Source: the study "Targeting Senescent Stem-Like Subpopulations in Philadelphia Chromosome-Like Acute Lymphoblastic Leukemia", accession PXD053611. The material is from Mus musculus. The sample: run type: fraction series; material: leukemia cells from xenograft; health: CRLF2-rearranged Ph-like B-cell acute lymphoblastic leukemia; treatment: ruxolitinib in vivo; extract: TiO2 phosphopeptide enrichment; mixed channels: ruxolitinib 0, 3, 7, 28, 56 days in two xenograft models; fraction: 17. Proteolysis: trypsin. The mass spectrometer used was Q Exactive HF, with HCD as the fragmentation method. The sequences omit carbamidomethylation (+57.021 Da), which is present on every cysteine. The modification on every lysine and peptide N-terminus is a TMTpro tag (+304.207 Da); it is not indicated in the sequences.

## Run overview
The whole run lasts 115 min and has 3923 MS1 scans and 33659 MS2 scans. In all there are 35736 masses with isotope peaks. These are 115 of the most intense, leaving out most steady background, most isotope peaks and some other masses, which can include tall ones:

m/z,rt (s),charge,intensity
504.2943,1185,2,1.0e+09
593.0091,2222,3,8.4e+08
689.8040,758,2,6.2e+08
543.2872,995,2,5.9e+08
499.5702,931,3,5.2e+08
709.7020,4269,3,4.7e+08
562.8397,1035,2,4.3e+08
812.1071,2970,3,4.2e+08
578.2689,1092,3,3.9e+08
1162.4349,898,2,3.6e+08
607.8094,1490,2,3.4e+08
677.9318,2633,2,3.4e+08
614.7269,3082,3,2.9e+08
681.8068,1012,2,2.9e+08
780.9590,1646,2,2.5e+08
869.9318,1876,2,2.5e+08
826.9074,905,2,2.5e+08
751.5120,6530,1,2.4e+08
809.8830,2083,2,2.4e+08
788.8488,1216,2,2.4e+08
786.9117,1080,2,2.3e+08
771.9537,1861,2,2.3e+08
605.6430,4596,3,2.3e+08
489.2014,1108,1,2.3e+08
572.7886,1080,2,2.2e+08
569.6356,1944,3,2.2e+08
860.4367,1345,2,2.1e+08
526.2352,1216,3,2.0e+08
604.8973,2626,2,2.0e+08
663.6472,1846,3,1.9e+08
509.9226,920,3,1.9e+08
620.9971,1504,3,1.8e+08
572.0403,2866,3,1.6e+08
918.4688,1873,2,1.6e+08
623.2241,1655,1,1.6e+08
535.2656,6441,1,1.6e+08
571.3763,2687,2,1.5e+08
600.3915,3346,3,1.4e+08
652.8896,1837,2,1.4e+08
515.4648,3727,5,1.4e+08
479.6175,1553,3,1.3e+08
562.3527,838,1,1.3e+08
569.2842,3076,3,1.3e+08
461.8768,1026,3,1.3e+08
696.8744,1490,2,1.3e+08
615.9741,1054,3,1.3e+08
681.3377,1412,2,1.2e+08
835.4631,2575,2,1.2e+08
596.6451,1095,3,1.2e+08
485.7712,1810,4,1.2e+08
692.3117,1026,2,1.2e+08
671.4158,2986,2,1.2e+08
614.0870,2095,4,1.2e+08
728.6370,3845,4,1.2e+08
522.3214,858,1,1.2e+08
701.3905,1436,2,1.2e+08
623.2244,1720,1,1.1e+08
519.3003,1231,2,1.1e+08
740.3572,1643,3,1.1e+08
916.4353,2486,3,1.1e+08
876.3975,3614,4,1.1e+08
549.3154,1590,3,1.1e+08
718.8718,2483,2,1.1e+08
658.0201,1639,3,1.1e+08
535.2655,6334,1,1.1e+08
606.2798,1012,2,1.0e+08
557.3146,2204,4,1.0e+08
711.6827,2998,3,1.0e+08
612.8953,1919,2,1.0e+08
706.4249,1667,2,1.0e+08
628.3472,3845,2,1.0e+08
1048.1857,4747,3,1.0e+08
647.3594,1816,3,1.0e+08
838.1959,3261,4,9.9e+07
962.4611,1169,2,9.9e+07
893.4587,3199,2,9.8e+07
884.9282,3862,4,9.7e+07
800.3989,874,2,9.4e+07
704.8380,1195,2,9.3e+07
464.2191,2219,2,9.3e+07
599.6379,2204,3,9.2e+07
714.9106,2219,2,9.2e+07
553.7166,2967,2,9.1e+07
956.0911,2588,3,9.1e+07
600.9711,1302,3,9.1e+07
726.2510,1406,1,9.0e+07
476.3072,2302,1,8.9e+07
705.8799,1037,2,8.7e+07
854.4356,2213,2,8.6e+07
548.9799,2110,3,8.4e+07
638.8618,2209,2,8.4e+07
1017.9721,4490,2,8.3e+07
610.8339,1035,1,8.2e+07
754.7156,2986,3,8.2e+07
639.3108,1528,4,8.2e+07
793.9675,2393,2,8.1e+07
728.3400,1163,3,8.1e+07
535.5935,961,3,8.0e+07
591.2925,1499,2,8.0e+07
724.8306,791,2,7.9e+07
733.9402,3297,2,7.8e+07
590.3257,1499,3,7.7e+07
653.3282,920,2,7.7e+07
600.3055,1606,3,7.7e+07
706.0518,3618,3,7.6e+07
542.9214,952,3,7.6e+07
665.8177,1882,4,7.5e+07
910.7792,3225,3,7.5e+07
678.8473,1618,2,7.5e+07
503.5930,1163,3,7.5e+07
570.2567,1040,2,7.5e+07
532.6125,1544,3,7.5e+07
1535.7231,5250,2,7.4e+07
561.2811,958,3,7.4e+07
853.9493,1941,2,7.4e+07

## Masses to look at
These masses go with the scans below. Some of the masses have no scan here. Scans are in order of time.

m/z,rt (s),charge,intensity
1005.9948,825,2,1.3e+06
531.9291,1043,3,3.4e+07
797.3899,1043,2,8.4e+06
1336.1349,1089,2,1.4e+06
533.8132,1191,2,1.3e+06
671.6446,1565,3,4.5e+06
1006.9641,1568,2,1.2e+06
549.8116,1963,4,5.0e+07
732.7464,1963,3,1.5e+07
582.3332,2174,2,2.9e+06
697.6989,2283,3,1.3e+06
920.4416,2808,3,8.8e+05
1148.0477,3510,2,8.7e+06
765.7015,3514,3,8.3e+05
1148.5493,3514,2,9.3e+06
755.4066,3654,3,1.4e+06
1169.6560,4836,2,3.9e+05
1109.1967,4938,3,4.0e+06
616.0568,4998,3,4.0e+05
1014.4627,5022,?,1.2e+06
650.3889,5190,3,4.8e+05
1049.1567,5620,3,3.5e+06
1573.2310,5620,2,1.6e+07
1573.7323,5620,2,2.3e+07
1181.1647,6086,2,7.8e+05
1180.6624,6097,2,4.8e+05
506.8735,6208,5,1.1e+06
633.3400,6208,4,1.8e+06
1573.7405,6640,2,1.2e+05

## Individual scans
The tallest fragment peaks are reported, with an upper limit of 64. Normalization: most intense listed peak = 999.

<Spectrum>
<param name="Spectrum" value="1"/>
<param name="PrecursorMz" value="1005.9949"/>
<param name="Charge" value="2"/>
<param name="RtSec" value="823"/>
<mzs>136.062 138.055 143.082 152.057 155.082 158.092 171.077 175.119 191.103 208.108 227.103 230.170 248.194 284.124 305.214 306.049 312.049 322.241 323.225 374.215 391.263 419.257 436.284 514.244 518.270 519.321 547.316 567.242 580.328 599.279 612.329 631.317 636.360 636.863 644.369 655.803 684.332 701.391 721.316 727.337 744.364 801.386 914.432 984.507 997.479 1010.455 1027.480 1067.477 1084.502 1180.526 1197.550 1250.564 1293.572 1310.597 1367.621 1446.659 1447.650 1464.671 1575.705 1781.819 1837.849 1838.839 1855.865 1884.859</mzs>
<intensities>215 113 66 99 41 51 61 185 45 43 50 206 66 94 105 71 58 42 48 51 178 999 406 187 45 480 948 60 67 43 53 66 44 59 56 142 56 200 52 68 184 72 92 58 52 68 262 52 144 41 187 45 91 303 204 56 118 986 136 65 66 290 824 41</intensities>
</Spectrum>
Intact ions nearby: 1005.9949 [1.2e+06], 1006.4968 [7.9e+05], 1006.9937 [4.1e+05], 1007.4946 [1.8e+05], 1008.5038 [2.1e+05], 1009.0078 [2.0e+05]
Candidates, best first:
* NQPGP(ox)P(ox)GP(ox)P(ox)GP(ox)P(ox)GSAGAR (fairly confident)
Fragment ions: 143.082 int(GP(ox)-CO); 155.082 int(PG); 158.092 y_1-NH3; 171.077 int(GP(ox)); 175.119 y_1; 227.103 int(P(ox)P(ox)); 284.124 int(GP(ox)P(ox)); 305.214 cleaved tag; 374.215 y_4; 391.263 a_1; 419.257 b_1; 514.244 y_11^2; 518.270 y_6; 519.321 a_2; 547.316 b_2; 567.242 int(P(ox)P(ox)GP(ox)P(ox)G); 599.279 y_13^2; 631.317 y_7; 644.369 b_3; 655.803 y_14^2; 701.391 b_4; 727.337 y_8-NH3; 744.364 y_8; 801.386 y_9; 914.432 y_10; 984.507 b_7; 997.479 precursor-NH3^2; 1010.455 y_11-NH3; 1027.480 y_11; 1067.477 y_12-NH3; 1084.502 y_12; 1180.526 y_13-NH3; 1197.550 y_13; 1293.572 y_14-NH3; 1310.597 y_14; 1367.621 y_15; 1446.659 y_16-H2O; 1447.650 y_16-NH3; 1464.671 y_16; 1575.705 y_17-NH3

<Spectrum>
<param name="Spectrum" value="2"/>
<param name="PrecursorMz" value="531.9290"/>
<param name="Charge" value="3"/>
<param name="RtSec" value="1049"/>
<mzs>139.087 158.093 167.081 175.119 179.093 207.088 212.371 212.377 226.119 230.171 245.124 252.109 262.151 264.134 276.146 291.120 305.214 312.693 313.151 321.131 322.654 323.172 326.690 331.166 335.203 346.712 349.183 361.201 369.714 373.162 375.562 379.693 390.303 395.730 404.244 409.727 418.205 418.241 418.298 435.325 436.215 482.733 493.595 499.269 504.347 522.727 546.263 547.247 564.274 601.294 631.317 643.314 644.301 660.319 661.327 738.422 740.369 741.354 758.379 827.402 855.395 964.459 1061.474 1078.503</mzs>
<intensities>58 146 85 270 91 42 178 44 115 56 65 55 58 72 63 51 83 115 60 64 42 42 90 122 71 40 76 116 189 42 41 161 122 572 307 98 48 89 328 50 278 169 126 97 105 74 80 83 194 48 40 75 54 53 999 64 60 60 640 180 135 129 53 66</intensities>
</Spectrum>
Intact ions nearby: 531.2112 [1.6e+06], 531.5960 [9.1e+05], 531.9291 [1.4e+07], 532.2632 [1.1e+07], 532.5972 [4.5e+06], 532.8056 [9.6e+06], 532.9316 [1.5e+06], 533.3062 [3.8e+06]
Candidates, best first:
* LNHS(ph)PPQSSSR (confident)
Fragment ions: 158.093 y_1-NH3; 175.119 y_1; 226.119 int(PQ); 245.124 y_2-NH3; 252.109 int(NH); 262.151 y_2; 305.214 cleaved tag; 313.151 int(PQS); 322.654 y_6-NH3^2; 323.172 int(PPQ); 326.690 b_3-NH3^2; 331.166 y_6^2; 335.203 b_3^2; 349.183 y_3; 369.714 b_4-H3PO4^2; 379.693 y_7^2; 390.303 a_1; 418.205 y_4-H2O; 418.241 b_5-H3PO4^2; 418.298 b_1; 436.215 y_4; 482.733 y_9-H3PO4^2; 499.269 precursor-H3PO4^3; 504.347 a_2; 546.263 y_5-H2O; 547.247 y_5-NH3; 564.274 y_5; 643.314 y_6-H2O; 644.301 y_6-NH3; 661.327 y_6; 738.422 b_4-H3PO4; 740.369 y_7-H2O; 741.354 y_7-NH3; 758.379 y_7; 827.402 y_8-H3PO4; 964.459 y_9-H3PO4; 1078.503 y_10-H3PO4

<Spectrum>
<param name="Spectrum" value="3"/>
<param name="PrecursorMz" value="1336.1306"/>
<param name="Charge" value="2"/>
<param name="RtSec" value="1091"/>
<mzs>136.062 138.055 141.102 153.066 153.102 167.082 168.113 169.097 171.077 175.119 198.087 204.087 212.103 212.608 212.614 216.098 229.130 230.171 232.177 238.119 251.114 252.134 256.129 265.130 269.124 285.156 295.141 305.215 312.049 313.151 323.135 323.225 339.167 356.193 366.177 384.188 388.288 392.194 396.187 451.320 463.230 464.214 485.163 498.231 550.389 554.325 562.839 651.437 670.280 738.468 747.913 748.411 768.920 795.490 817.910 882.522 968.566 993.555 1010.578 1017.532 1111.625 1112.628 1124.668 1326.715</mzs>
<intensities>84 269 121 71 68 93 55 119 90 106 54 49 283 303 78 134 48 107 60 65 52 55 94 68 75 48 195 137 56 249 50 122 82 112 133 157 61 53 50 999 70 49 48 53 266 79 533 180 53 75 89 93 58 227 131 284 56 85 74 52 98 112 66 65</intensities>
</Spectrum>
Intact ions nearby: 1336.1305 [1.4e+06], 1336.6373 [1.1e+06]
Candidates, best first:
* PAS(ph)GANGDGSM(ox)SQTQSGSTVK (tentative)
* PASGANGDGS(ph)M(ox)SQTQSGSTVK (doubtful)
* P(ox)AS(ph)GANGDGSMSQTQSGSTVK (doubtful)
Fragment ions under the best match: 305.215 cleaved tag; 451.320 y_1; 550.389 y_2; 651.437 y_3; 738.468 y_4; 795.490 y_5; 882.522 y_6; 993.555 y_7-NH3; 1010.578 y_7; 1111.625 y_8; 1112.628 y_8 13C; 1326.715 y_10

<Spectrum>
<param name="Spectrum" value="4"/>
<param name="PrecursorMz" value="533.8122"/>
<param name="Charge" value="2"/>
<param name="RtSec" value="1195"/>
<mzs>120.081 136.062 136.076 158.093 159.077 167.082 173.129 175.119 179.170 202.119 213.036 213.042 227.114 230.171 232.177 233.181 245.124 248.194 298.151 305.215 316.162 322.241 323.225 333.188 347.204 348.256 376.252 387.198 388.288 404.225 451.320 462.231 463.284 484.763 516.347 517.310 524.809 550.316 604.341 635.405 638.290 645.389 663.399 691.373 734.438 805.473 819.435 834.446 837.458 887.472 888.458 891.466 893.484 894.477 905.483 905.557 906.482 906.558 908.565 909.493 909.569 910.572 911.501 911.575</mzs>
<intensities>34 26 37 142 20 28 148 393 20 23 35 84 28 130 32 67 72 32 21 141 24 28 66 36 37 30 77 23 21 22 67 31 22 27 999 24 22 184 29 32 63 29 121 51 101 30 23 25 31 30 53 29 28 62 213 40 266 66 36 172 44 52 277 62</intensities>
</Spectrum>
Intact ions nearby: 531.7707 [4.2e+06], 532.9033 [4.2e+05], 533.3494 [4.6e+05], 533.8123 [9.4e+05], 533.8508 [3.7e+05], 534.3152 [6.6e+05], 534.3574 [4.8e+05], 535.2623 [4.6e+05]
Candidates, best first:
* ASSIAASR (tentative)
* ASSLAASR (tentative)
Fragment ions under the best match: 158.093 y_1-NH3; 175.119 y_1; 245.124 y_2-NH3; 305.215 cleaved tag; 316.162 y_3-NH3; 333.188 y_3; 348.256 a_1; 376.252 b_1; 387.198 y_4-NH3; 404.225 y_4; 463.284 b_2; 517.310 y_5; 524.809 precursor-H2O^2; 550.316 b_3; 604.341 y_6; 635.405 a_4; 645.389 b_4-H2O; 663.399 b_4; 691.373 y_7; 734.438 b_5; 805.473 b_6

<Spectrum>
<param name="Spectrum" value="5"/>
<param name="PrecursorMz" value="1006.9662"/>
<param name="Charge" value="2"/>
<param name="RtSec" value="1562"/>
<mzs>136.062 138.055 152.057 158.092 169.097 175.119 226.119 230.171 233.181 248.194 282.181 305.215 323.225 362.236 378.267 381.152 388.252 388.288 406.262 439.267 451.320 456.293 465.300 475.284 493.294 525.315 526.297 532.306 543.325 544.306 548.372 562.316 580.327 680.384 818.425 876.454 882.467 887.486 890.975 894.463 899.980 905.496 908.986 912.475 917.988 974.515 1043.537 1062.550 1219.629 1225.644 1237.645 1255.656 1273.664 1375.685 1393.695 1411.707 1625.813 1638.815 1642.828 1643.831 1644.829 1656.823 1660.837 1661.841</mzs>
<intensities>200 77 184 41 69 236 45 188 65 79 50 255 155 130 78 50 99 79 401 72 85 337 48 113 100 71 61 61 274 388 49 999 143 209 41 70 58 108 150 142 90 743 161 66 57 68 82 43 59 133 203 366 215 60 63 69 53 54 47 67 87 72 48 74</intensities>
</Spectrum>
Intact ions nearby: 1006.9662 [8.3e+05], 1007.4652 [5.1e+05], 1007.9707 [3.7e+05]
Candidates, best first:
* TSS(ph)PPSS(ph)PQHSPALR (tentative)
* TSSPPS(ph)S(ph)PQHSPALR (tentative)
Fragment ions under the best match: 158.092 y_1-NH3; 169.097 int(PA); 175.119 y_1; 226.119 int(PQ); 282.181 int(PAL); 305.215 cleaved tag; 378.267 a_1; 406.262 b_1; 439.267 y_4-NH3; 456.293 y_4; 465.300 a_2; 475.284 b_2-H2O; 493.294 b_2; 525.315 y_5-H2O; 526.297 y_5-NH3; 543.325 y_5; 562.316 b_3-H3PO4; 680.384 y_6; 887.486 y_8-H2O; 905.496 y_8; 974.515 y_9-H3PO4; 1255.656 y_12-H3PO4

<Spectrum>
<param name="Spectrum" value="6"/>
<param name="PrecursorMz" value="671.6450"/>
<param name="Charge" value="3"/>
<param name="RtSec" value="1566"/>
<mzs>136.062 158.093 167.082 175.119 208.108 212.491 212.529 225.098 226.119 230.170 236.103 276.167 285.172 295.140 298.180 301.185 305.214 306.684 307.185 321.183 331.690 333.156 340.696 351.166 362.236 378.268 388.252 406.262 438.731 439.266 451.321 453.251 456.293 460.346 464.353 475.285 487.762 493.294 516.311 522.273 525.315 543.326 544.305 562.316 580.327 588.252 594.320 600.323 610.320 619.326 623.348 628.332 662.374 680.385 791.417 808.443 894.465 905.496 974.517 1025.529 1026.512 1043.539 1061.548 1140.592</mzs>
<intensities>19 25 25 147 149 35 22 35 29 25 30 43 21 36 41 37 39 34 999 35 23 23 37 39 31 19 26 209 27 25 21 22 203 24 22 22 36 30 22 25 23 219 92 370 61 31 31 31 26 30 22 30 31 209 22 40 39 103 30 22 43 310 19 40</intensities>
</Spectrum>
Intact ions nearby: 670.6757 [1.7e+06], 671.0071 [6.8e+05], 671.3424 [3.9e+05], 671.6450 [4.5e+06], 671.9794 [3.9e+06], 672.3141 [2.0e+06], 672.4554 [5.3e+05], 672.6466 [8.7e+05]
Candidates, best first:
* TSS(ph)PPSS(ph)PQHSPALR (fairly confident)
* TSSPPS(ph)S(ph)PQHSPALR (doubtful)
Fragment ions under the best match: 158.093 y_1-NH3; 175.119 y_1; 225.098 int(HS); 226.119 int(PQ); 305.214 cleaved tag; 331.690 y_6-H2O^2; 340.696 y_6^2; 378.268 a_1; 406.262 b_1; 439.266 y_4-NH3; 453.251 y_8^2; 456.293 y_4; 475.285 b_2-H2O; 487.762 y_9-H3PO4^2; 493.294 b_2; 525.315 y_5-H2O; 543.326 y_5; 562.316 b_3-H3PO4; 628.332 y_12-H3PO4^2; 662.374 y_6-H2O; 680.385 y_6; 791.417 y_7-NH3; 808.443 y_7; 905.496 y_8; 974.517 y_9-H3PO4; 1061.548 y_10-H3PO4

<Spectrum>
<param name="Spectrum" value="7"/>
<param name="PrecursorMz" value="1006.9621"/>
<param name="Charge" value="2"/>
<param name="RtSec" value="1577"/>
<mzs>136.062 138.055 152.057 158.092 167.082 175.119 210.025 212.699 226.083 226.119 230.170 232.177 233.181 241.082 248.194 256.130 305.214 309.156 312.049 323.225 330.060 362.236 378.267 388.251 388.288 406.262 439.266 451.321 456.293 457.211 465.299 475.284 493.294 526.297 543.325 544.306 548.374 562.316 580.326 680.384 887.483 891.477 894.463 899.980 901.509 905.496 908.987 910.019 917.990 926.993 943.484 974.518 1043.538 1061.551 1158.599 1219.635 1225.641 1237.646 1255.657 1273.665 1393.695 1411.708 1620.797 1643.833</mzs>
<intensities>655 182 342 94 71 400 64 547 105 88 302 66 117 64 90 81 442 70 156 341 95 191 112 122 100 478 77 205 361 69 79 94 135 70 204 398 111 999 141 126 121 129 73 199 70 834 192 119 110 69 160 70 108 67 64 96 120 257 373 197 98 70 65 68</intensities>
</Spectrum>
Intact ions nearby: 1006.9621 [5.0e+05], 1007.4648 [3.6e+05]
The same neutral mass as scan 6, in a different charge state and at about the same time. Shared peaks include that scan's b_1, b_2, y_1, y_4, y_5, y_6 and y_8.
Candidates, best first:
* TSS(ph)PPSS(ph)PQHSPALR (fairly confident)
Fragment ions: 158.092 y_1-NH3; 175.119 y_1; 256.130 int(SPA); 305.214 cleaved tag; 378.267 a_1; 406.262 b_1; 439.266 y_4-NH3; 456.293 y_4; 465.299 a_2; 475.284 b_2-H2O; 493.294 b_2; 526.297 y_5-NH3; 543.325 y_5; 562.316 b_3-H3PO4; 680.384 y_6; 887.483 y_8-H2O; 905.496 y_8; 974.518 y_9-H3PO4; 1061.551 y_10-H3PO4; 1158.599 y_11-H3PO4; 1255.657 y_12-H3PO4

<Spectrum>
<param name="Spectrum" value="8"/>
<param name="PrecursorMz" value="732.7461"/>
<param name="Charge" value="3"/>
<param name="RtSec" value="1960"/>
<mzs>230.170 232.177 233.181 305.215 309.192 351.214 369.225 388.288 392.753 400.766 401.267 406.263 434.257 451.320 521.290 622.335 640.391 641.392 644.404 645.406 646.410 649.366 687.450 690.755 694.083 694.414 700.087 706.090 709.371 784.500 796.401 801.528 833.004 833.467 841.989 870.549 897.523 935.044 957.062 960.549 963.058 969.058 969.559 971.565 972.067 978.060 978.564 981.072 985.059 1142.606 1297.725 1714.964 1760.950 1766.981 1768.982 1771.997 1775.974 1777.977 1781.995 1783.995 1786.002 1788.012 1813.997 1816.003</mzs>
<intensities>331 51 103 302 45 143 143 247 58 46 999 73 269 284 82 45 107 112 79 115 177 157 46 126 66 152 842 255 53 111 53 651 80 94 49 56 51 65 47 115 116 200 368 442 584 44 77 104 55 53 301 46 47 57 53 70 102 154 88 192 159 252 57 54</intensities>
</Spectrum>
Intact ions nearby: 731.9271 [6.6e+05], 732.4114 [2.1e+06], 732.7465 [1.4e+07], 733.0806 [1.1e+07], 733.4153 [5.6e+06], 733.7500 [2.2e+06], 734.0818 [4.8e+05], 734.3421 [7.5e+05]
Candidates, best first:
* ESTSSKS(ph)PPRK (confident)
Fragment ions: 305.215 cleaved tag; 351.214 int(PPR); 392.753 y_4-NH3^2; 401.267 y_4^2; 406.263 a_1; 434.257 b_1; 451.320 y_1; 521.290 b_2; 622.335 b_3; 649.366 b_7-H3PO4^2; 687.450 y_3-NH3; 700.087 precursor-H3PO4^3; 709.371 b_4; 784.500 y_4-NH3; 796.401 b_5; 801.528 y_4; 833.004 y_10-H3PO4^2; 870.549 y_5-H3PO4; 1297.725 b_7-H3PO4

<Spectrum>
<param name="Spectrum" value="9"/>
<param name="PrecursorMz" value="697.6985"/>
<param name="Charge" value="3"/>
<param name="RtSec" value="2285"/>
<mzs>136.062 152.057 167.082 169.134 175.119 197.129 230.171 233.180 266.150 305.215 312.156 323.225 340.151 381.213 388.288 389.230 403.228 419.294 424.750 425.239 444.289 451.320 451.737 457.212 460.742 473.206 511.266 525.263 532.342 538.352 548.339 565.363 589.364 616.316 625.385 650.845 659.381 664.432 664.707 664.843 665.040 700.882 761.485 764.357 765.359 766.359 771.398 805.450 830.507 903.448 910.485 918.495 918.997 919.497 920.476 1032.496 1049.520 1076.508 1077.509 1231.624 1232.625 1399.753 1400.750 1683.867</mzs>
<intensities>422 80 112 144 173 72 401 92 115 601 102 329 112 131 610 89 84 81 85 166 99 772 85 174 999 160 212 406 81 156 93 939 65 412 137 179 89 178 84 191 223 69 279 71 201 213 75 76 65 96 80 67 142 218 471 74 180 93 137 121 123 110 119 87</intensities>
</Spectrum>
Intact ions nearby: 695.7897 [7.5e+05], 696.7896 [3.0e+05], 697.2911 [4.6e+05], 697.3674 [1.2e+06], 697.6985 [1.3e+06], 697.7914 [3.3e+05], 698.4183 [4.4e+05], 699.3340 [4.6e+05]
Candidates, best first:
* RSQEDEIS(ph)PVNK at M+1 (confident)
Fragment ions: 169.134 int(PV-CO); 197.129 int(PV); 305.215 cleaved tag; 403.228 b_4^2; 451.320 y_1; 451.737 b_5-H2O^2; 460.742 b_5^2; 525.263 b_6^2; 565.363 y_2; 616.316 b_8-H3PO4^2; 659.381 b_3-NH3; 664.432 y_3; 664.707 precursor-H3PO4^3; 664.843 b_9-H3PO4^2; 665.040 precursor-H3PO4^3 13C; 761.485 y_4; 771.398 b_11-H3PO4^2; 805.450 b_4; 830.507 y_5-H3PO4; 903.448 b_5-NH3; 920.476 b_5; 1032.496 b_6-NH3; 1049.520 b_6; 1231.624 b_8-H3PO4; 1232.625 b_8-H3PO4 13C

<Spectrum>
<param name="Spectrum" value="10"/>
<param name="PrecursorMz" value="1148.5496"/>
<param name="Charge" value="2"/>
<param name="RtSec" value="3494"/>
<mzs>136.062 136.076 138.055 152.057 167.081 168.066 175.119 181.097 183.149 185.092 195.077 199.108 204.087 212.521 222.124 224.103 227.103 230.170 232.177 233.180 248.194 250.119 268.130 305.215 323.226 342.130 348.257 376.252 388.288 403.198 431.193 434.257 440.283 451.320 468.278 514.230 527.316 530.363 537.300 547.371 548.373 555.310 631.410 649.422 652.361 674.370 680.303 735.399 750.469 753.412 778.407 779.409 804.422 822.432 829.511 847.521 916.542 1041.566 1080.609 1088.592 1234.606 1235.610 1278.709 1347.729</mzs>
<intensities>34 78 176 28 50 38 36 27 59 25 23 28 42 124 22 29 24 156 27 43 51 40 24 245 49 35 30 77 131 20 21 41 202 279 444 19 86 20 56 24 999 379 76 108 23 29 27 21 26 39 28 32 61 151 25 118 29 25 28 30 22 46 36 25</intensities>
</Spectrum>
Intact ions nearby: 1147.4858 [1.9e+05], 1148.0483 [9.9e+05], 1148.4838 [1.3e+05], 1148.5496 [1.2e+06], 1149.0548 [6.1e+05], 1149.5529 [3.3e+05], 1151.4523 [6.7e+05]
Candidates, best first:
* YSPTS(ph)PTYS(ph)PTTPK at M+1 (fairly confident)
Fragment ions: 136.076 imm(Y); 167.081 int(SP-H2O); 181.097 int(PT-H2O); 185.092 int(SP); 199.108 int(PT); 305.215 cleaved tag; 440.283 a_1; 451.320 y_1; 468.278 b_1; 527.316 a_2; 530.363 y_2-H2O; 537.300 b_2-H2O; 548.373 y_2; 555.310 b_2; 631.410 y_3-H2O; 649.422 y_3; 652.361 b_3; 735.399 b_4-H2O; 750.469 y_4; 753.412 b_4; 822.432 b_5-H3PO4; 829.511 y_5-H2O; 847.521 y_5; 916.542 y_6-H3PO4

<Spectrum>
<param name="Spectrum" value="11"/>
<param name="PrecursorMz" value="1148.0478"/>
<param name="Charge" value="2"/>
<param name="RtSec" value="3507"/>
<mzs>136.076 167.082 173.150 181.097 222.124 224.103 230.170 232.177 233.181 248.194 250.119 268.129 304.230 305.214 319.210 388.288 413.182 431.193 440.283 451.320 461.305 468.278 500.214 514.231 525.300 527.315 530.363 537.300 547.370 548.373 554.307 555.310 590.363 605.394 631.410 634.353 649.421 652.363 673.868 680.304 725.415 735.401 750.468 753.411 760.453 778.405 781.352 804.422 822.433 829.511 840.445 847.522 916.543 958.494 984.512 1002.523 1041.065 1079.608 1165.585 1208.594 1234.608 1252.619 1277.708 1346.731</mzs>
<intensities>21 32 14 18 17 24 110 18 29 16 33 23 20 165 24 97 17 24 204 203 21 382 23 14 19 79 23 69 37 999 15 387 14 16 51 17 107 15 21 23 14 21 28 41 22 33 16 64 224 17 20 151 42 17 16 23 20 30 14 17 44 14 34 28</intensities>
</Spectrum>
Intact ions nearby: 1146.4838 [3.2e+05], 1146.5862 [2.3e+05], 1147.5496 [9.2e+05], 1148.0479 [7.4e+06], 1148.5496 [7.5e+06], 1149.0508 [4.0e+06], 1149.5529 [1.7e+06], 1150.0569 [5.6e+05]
Candidates, best first:
* YSPTS(ph)PTYS(ph)PTTPK (fairly confident)
Fragment ions: 136.076 imm(Y); 305.214 cleaved tag; 440.283 a_1; 451.320 y_1; 468.278 b_1; 527.315 a_2; 530.363 y_2-H2O; 537.300 b_2-H2O; 548.373 y_2; 555.310 b_2; 631.410 y_3-H2O; 634.353 b_3-H2O; 649.421 y_3; 652.363 b_3; 725.415 a_4; 735.401 b_4-H2O; 750.468 y_4; 753.411 b_4; 822.433 b_5-H3PO4; 829.511 y_5-H2O; 847.522 y_5; 916.543 y_6-H3PO4; 1079.608 y_7-H3PO4; 1277.708 y_9-H3PO4

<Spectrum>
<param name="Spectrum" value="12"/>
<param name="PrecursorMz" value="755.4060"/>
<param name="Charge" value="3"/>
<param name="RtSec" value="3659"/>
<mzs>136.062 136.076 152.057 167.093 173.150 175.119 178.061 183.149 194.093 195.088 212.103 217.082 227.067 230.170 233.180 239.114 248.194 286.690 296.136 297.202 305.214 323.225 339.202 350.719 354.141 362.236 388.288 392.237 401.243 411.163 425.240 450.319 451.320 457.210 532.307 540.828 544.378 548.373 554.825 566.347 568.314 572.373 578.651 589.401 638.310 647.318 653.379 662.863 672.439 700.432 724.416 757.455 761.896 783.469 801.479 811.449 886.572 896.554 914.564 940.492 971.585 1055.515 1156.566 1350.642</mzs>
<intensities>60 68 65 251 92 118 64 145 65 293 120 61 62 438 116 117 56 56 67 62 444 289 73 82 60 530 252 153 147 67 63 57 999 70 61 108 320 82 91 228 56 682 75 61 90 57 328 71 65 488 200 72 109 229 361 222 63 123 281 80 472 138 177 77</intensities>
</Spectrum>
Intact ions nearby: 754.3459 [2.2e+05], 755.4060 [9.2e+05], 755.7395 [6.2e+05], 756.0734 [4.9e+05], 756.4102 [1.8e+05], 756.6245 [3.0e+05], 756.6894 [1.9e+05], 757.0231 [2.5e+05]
Candidates, best first:
* GPIQTLGHTDESASDK (confident)
Fragment ions: 167.093 int(GH-CO); 195.088 int(GH); 217.082 int(TD); 239.114 int(HT); 296.136 int(GHT); 305.214 cleaved tag; 339.202 int(PIQ); 354.141 int(HTD); 362.236 b_1; 411.163 int(GHTD); 451.320 y_1; 544.378 a_3; 554.825 b_8^2; 566.347 y_2; 572.373 b_3; 638.310 y_9-H2O^2; 647.318 y_9^2; 653.379 y_3; 662.863 b_10^2; 672.439 a_4; 700.432 b_4; 724.416 y_4; 761.896 b_12-H2O^2; 783.469 b_5-H2O; 801.479 b_5; 811.449 y_5; 886.572 a_6; 896.554 b_6-H2O; 914.564 b_6; 940.492 y_6; 971.585 b_7; 1055.515 y_7; 1156.566 y_8; 1350.642 y_10

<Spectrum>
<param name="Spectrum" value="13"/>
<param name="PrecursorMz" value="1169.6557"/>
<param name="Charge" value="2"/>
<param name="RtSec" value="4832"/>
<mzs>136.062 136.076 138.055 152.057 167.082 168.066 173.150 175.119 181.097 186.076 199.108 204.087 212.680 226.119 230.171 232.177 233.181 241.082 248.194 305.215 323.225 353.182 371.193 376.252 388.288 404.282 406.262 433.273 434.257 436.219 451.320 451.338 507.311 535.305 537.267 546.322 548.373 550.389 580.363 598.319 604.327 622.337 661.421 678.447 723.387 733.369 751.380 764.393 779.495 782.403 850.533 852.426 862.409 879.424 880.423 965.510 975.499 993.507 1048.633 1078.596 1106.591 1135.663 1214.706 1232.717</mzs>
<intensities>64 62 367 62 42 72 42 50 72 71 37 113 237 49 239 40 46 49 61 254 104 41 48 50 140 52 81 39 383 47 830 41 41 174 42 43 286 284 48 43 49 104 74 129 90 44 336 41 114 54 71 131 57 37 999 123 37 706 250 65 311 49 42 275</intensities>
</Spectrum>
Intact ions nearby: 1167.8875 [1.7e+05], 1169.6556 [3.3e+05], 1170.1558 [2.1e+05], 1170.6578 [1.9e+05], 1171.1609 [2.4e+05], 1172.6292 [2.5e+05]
Candidates, best first:
* ETSEELLPSPTATQVK (confident)
Fragment ions: 181.097 int(PT-H2O); 199.108 int(PT); 305.215 cleaved tag; 371.193 int(PTAT); 406.262 a_1; 434.257 b_1; 451.320 y_1; 507.311 a_2; 535.305 b_2; 550.389 y_2; 598.319 int(PTATQV); 604.327 b_3-H2O; 622.337 b_3; 661.421 y_3-NH3; 678.447 y_3; 723.387 a_4; 733.369 b_4-H2O; 751.380 b_4; 779.495 y_4; 850.533 y_5; 852.426 a_5; 862.409 b_5-H2O; 880.423 b_5; 965.510 a_6; 975.499 b_6-H2O; 993.507 b_6; 1048.633 y_7; 1078.596 a_7; 1106.591 b_7; 1135.663 y_8; 1214.706 y_9-H2O; 1232.717 y_9

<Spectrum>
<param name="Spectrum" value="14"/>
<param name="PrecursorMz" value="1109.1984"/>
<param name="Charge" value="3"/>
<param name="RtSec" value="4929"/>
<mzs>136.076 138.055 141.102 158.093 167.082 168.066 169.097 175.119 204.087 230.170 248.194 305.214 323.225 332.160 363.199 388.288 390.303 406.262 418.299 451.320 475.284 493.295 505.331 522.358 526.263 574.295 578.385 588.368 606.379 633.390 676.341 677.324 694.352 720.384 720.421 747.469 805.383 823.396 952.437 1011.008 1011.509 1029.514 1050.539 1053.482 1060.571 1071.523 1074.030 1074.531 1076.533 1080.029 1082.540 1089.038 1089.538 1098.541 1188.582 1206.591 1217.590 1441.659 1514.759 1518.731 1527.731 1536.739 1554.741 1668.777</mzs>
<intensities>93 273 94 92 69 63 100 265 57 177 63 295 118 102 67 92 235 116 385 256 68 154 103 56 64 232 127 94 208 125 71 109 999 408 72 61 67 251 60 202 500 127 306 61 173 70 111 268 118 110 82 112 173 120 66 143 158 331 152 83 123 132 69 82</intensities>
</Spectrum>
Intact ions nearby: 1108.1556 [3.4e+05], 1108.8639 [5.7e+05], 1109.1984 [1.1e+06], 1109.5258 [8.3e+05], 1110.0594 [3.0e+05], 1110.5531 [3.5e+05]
Candidates, best first:
* LSQSSQDSS(ph)PVRNLPSFGTEEPAYSTR at M+1 (fairly confident)
* LSQSSQDS(ph)SPVRNLPSFGTEEPAYSTR at M+1 (doubtful)
Fragment ions under the best match: 136.076 imm(Y); 141.102 int(PA-CO); 158.093 y_1-NH3; 169.097 int(PA); 175.119 y_1; 305.214 cleaved tag; 332.160 int(PSF); 363.199 y_3; 390.303 a_1; 418.299 b_1; 505.331 b_2; 526.263 y_4; 633.390 b_3; 676.341 y_6-H2O; 677.324 y_6-NH3; 694.352 y_6; 720.421 b_4; 805.383 y_7-H2O; 823.396 y_7; 952.437 y_8; 1011.008 y_18^2; 1011.509 y_18^2 13C; 1050.539 b_7; 1053.482 y_9; 1089.038 y_20-H3PO4^2; 1089.538 y_20-H3PO4^2 13C; 1206.591 b_9-H3PO4; 1441.659 y_13; 1536.739 y_14-H2O; 1554.741 y_14; 1668.777 y_15

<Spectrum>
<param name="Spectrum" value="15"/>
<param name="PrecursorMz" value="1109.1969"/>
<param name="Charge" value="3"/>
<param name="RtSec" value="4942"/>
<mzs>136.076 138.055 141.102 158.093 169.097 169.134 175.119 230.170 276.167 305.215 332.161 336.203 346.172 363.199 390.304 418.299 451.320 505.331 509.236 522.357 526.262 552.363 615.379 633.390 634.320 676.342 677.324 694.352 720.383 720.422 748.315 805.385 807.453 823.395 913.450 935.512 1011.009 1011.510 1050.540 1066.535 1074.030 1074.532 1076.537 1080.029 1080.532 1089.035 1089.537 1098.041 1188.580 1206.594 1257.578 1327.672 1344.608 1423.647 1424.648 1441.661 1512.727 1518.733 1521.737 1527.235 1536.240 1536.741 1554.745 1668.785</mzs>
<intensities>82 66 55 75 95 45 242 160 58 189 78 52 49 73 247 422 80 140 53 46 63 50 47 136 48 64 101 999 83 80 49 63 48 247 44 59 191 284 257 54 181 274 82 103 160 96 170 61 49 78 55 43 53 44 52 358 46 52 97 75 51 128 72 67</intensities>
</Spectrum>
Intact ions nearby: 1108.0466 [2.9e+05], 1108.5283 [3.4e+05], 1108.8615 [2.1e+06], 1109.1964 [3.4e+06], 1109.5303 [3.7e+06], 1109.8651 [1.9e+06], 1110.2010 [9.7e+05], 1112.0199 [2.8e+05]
Candidates, best first:
* LSQSSQDSS(ph)PVRNLPSFGTEEPAYSTR at M+1 (fairly confident)
* LSQSSQDS(ph)SPVRNLPSFGTEEPAYSTR at M+1 (doubtful)
Fragment ions under the best match: 136.076 imm(Y); 141.102 int(PA-CO); 158.093 y_1-NH3; 169.097 int(PA); 175.119 y_1; 276.167 y_2; 305.215 cleaved tag; 332.161 int(PSF); 346.172 y_3-NH3; 363.199 y_3; 390.304 a_1; 418.299 b_1; 505.331 b_2; 509.236 y_4-NH3; 526.262 y_4; 615.379 b_3-H2O; 633.390 b_3; 676.342 y_6-H2O; 677.324 y_6-NH3; 694.352 y_6; 720.422 b_4; 805.385 y_7-H2O; 807.453 b_5; 823.395 y_7; 935.512 b_6; 1011.009 y_18^2; 1011.510 y_18^2 13C; 1050.540 b_7; 1089.035 y_20-H3PO4^2; 1089.537 y_20-H3PO4^2 13C; 1206.594 b_9-H3PO4; 1257.578 y_11; 1344.608 y_12; 1423.647 y_13-H2O; 1424.648 y_13-H2O 13C; 1441.661 y_13; 1536.741 y_14-H2O; 1554.745 y_14; 1668.785 y_15

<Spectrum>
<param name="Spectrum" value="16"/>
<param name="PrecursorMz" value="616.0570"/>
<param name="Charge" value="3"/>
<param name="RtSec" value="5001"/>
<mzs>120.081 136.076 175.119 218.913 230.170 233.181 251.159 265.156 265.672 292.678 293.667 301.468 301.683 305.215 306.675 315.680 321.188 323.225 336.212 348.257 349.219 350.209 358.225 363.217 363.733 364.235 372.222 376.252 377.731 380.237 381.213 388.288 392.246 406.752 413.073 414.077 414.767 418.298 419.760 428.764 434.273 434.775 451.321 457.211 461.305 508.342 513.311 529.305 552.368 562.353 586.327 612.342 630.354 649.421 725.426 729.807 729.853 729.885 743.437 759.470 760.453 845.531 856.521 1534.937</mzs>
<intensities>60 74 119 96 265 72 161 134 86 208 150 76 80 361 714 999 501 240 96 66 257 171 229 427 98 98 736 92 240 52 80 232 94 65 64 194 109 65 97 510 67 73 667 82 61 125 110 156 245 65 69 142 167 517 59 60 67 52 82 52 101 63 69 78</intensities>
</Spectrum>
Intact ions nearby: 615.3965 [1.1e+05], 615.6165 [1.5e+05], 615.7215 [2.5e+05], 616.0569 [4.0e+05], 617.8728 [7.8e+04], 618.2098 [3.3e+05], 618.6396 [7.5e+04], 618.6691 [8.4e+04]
Candidates, best first:
* SHTILLVQPTK at M+1 (confident)
Fragment ions: 265.156 b_2^2; 305.215 cleaved tag; 306.675 b_3-H2O^2; 315.680 b_3^2; 363.217 b_4-H2O^2; 372.222 b_4^2; 380.237 y_4-H2O^2; 392.246 b_1; 419.760 b_5-H2O^2; 428.764 b_5^2; 451.321 y_1; 529.305 b_2; 552.368 y_2; 612.342 b_3-H2O; 630.354 b_3; 649.421 y_3; 725.426 b_4-H2O; 743.437 b_4; 759.470 y_4-H2O; 760.453 y_4-NH3; 856.521 b_5

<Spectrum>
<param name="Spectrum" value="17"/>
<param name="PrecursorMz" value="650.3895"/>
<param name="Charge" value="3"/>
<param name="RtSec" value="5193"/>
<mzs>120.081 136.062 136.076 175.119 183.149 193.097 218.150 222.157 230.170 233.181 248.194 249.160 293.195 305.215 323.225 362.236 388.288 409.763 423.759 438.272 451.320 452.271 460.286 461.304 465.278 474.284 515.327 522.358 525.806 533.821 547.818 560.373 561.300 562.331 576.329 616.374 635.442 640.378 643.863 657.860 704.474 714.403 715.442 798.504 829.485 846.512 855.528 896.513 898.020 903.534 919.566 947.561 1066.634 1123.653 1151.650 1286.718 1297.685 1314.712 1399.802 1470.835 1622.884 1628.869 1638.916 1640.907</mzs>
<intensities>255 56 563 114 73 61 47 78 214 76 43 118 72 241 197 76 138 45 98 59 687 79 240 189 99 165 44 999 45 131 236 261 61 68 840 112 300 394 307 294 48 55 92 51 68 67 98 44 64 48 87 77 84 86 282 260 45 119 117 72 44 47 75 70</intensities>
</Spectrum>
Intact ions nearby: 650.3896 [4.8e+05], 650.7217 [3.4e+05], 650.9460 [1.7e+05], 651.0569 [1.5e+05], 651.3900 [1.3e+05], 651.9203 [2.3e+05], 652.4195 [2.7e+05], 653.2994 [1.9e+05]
Candidates, best first:
* RATVNTFGYIAK (confident)
Fragment ions: 120.081 imm(F); 136.076 imm(Y); 305.215 cleaved tag; 423.759 b_5^2; 451.320 y_1; 465.278 b_6-H2O^2; 474.284 b_6^2; 515.327 b_2-NH3; 522.358 y_2; 547.818 b_7^2; 576.329 b_8^2; 616.374 b_3-NH3; 635.442 y_3; 657.860 b_9^2; 714.403 b_10^2; 715.442 b_4-NH3; 798.504 y_4; 829.485 b_5-NH3; 846.512 b_5; 855.528 y_5; 919.566 a_6; 947.561 b_6; 1123.653 a_8; 1151.650 b_8; 1286.718 a_9; 1297.685 b_9-NH3; 1314.712 b_9; 1399.802 y_10-H2O; 1470.835 y_11-H2O

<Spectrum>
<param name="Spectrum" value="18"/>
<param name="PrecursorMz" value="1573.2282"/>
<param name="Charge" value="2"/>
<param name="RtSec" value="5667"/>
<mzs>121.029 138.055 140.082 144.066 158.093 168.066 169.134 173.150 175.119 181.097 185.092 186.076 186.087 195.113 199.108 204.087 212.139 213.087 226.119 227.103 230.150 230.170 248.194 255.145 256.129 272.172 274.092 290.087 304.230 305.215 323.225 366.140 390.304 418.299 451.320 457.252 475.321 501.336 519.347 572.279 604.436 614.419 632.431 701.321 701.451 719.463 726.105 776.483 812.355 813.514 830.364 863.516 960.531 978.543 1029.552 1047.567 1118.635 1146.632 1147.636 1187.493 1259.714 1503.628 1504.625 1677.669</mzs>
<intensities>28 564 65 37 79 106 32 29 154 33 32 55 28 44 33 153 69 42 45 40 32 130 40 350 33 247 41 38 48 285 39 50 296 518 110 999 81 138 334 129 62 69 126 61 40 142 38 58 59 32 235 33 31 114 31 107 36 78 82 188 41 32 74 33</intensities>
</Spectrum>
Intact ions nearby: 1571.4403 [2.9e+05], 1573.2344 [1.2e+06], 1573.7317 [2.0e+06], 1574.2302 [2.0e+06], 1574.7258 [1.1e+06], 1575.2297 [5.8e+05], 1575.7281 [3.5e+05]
Candidates, best first:
* LTLSGSDS(ph)VILGDTTNGANDEEDGQPR (confident)
Fragment ions: 158.093 y_1-NH3; 175.119 y_1; 186.087 int(AN); 226.119 int(QP); 255.145 y_2-NH3; 272.172 y_2; 305.215 cleaved tag; 390.304 a_1; 418.299 b_1; 457.252 y_4; 501.336 b_2-H2O; 519.347 b_2; 572.279 y_5; 604.436 a_3; 614.419 b_3-H2O; 632.431 b_3; 701.321 y_6; 701.451 b_4-H2O; 719.463 b_4; 776.483 b_5; 812.355 y_7-H2O; 830.364 y_7; 863.516 b_6; 960.531 b_7-H2O; 978.543 b_7; 1047.567 b_8-H3PO4; 1146.632 b_9-H3PO4; 1147.636 b_9-H3PO4 13C; 1187.493 y_11; 1259.714 b_10-H3PO4; 1503.628 y_14

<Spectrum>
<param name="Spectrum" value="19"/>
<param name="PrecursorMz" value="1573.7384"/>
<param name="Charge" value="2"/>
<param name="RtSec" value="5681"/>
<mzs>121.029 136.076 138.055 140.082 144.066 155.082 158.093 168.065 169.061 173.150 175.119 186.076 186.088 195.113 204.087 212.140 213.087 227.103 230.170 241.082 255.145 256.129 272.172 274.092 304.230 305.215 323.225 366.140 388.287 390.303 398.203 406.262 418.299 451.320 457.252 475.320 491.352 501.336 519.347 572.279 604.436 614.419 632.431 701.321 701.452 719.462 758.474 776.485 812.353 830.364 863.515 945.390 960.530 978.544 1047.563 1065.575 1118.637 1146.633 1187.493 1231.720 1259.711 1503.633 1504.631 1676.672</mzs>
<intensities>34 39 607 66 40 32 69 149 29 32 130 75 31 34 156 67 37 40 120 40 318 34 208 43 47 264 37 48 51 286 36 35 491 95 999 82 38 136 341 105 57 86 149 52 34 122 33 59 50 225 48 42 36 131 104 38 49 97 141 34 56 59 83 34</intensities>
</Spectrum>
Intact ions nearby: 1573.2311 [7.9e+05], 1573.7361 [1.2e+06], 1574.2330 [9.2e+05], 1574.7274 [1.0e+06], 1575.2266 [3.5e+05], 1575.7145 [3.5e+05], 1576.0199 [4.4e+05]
Candidates, best first:
* LTLSGSDS(ph)VILGDTTNGANDEEDGQPR at M+1 (confident)
Fragment ions: 158.093 y_1-NH3; 175.119 y_1; 186.088 int(AN); 255.145 y_2-NH3; 272.172 y_2; 305.215 cleaved tag; 390.303 a_1; 418.299 b_1; 457.252 y_4; 491.352 a_2; 501.336 b_2-H2O; 519.347 b_2; 572.279 y_5; 604.436 a_3; 614.419 b_3-H2O; 632.431 b_3; 701.321 y_6; 701.452 b_4-H2O; 719.462 b_4; 758.474 b_5-H2O; 776.485 b_5; 812.353 y_7-H2O; 830.364 y_7; 863.515 b_6; 945.390 y_8; 960.530 b_7-H2O; 978.544 b_7; 1047.563 b_8-H3PO4; 1146.633 b_9-H3PO4; 1187.493 y_11; 1259.711 b_10-H3PO4; 1503.633 y_14; 1504.631 y_14 13C

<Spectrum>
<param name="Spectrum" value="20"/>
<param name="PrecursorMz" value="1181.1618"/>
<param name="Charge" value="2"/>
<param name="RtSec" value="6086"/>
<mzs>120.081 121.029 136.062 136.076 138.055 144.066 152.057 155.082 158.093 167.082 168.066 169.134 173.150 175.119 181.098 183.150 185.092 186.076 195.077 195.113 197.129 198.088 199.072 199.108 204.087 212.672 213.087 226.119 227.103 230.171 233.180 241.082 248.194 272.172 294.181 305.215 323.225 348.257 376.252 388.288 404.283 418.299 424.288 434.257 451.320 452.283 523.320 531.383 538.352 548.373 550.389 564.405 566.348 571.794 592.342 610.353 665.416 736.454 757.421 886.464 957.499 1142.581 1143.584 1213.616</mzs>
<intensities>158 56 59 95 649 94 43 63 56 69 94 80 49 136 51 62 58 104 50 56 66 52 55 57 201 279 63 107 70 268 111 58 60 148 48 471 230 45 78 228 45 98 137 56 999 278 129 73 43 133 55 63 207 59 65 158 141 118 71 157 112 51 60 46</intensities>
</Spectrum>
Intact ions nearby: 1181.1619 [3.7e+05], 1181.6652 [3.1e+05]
Candidates, best first:
* FASFEAQGALANIAVDK at M+1 (confident)
Fragment ions: 120.081 imm(F); 305.215 cleaved tag; 424.288 a_1; 451.320 y_1; 452.283 b_1; 523.320 b_2; 566.348 y_2; 592.342 b_3-H2O; 610.353 b_3; 665.416 y_3; 736.454 y_4; 757.421 b_4; 886.464 b_5; 957.499 b_6; 1142.581 b_8; 1143.584 b_8 13C; 1213.616 b_9

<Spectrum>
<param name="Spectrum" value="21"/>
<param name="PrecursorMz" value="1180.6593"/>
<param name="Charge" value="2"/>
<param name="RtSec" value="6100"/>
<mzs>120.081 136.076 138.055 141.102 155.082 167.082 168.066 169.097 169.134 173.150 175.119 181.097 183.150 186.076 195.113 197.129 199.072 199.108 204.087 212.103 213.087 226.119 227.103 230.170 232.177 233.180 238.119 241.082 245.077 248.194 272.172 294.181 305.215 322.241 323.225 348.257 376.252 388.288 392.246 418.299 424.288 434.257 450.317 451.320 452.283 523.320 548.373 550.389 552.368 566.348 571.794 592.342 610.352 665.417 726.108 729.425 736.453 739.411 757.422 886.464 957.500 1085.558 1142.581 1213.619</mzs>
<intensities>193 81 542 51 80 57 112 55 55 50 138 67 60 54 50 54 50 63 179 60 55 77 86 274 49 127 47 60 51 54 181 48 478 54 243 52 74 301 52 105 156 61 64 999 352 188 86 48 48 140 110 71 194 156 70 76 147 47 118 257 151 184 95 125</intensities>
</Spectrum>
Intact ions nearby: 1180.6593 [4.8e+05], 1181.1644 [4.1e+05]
Candidates, best first:
* FASFEAQGALANIAVDK (confident)
Fragment ions: 120.081 imm(F); 305.215 cleaved tag; 424.288 a_1; 451.320 y_1; 452.283 b_1; 523.320 b_2; 566.348 y_2; 592.342 b_3-H2O; 610.352 b_3; 665.417 y_3; 729.425 y_12-NH3^2; 736.453 y_4; 739.411 b_4-H2O; 757.422 b_4; 886.464 b_5; 957.500 b_6; 1085.558 b_7; 1142.581 b_8; 1213.619 b_9

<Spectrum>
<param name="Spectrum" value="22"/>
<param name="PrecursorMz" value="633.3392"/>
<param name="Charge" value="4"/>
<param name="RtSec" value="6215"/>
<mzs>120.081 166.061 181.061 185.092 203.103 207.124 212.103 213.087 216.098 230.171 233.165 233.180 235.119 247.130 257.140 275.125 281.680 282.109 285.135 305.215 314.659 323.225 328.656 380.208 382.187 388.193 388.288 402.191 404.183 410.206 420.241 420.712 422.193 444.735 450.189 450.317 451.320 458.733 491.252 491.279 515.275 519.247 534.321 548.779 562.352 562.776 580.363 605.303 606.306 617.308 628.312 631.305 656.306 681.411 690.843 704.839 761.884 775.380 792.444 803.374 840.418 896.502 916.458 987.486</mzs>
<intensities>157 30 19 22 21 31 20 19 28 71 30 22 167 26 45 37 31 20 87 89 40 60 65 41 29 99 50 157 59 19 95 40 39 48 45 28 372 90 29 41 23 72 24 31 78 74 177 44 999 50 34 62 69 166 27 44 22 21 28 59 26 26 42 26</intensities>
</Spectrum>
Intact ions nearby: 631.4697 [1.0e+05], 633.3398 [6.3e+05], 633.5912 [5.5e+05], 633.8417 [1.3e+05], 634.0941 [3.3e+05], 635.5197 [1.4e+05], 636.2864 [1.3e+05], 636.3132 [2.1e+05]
Candidates, best first:
* DADPHFHHFLLSQTEK (confident)
Fragment ions: 120.081 imm(F); 185.092 int(DP-CO); 207.124 int(PH-CO); 213.087 int(DP); 216.098 int(SQ); 235.119 int(PH); 247.130 int(HH-CO); 257.140 int(HF-CO); 275.125 int(HH); 281.680 y_2-H2O^2; 285.135 int(HF); 305.215 cleaved tag; 382.187 int(PHF); 420.241 b_1; 420.712 b_5^2; 422.193 int(HFH); 451.320 y_1; 491.279 b_2; 519.247 int(PHFH); 562.352 y_2-H2O; 562.776 b_7^2; 580.363 y_2; 606.306 b_3; 631.305 b_8^2; 656.306 int(PHFHH); 681.411 y_3; 704.839 b_9^2; 792.444 y_4-NH3; 803.374 int(PHFHHF); 840.418 b_5; 896.502 y_5; 916.458 b_13-H2O^2; 987.486 b_6

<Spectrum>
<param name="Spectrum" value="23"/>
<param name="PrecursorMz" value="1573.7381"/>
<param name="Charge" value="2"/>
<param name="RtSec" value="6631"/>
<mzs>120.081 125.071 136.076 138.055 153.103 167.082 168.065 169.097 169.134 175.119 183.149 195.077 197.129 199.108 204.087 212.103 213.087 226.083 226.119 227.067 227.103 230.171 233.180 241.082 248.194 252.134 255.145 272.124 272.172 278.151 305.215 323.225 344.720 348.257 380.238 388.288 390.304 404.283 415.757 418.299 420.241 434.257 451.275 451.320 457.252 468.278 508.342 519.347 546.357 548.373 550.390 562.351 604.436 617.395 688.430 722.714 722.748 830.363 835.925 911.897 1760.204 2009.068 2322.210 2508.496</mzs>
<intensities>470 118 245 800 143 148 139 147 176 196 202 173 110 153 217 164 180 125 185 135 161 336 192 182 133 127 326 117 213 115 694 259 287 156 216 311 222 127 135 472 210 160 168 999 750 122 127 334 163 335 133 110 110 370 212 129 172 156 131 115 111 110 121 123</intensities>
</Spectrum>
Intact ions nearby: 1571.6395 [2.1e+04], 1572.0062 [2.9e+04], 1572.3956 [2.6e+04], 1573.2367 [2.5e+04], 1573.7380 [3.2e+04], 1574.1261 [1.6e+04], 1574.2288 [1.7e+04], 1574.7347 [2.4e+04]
Candidates, best first:
* LTLSGS(ph)DSVILGDTTNGANDEEDGQPR at M+1 (doubtful)
* LTLS(ph)GSDSVILGDTTNGANDEEDGQPR at M+1 (doubtful)
* LTLSGSDS(ph)VILGDTTNGANDEEDGQPR at M+1 (doubtful)
Fragment ions under the best match: 175.119 y_1; 255.145 y_2-NH3; 272.172 y_2; 305.215 cleaved tag; 390.304 a_1; 418.299 b_1; 457.252 y_4; 519.347 b_2; 604.436 a_3; 830.363 y_7

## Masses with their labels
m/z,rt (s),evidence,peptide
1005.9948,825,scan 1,NQPGP(ox)P(ox)GP(ox)P(ox)GP(ox)P(ox)GSAGAR
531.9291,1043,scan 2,LNHS(ph)PPQSSSR
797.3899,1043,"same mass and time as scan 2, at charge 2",LNHS(ph)PPQSSSR
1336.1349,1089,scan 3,PAS(ph)GANGDGSM(ox)SQTQSGSTVK (site uncertain)
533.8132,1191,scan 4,ASSIAASR (I or L uncertain)
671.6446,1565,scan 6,TSS(ph)PPSS(ph)PQHSPALR (site uncertain)
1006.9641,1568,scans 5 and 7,TSS(ph)PPSS(ph)PQHSPALR
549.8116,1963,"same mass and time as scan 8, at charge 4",ESTSSKS(ph)PPRK
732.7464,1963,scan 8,ESTSSKS(ph)PPRK
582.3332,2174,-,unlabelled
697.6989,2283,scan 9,RSQEDEIS(ph)PVNK at M+1
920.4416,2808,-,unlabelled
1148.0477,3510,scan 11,YSPTS(ph)PTYS(ph)PTTPK
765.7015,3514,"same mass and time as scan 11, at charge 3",YSPTS(ph)PTYS(ph)PTTPK
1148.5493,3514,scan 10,YSPTS(ph)PTYS(ph)PTTPK at M+1
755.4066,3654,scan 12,GPIQTLGHTDESASDK
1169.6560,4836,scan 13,ETSEELLPSPTATQVK
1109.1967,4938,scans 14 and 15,LSQSSQDSS(ph)PVRNLPSFGTEEPAYSTR at M+1 (site uncertain)
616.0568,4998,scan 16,SHTILLVQPTK at M+1
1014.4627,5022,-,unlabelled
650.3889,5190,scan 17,RATVNTFGYIAK
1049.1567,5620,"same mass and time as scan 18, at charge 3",LTLSGSDS(ph)VILGDTTNGANDEEDGQPR
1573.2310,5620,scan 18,LTLSGSDS(ph)VILGDTTNGANDEEDGQPR
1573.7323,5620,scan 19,LTLSGSDS(ph)VILGDTTNGANDEEDGQPR at M+1
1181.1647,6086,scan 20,FASFEAQGALANIAVDK at M+1
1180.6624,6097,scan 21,FASFEAQGALANIAVDK
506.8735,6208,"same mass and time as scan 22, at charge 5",DADPHFHHFLLSQTEK
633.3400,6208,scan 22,DADPHFHHFLLSQTEK
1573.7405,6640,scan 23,LTLSGS(ph)DSVILGDTTNGANDEEDGQPR at M+1 (only a guess)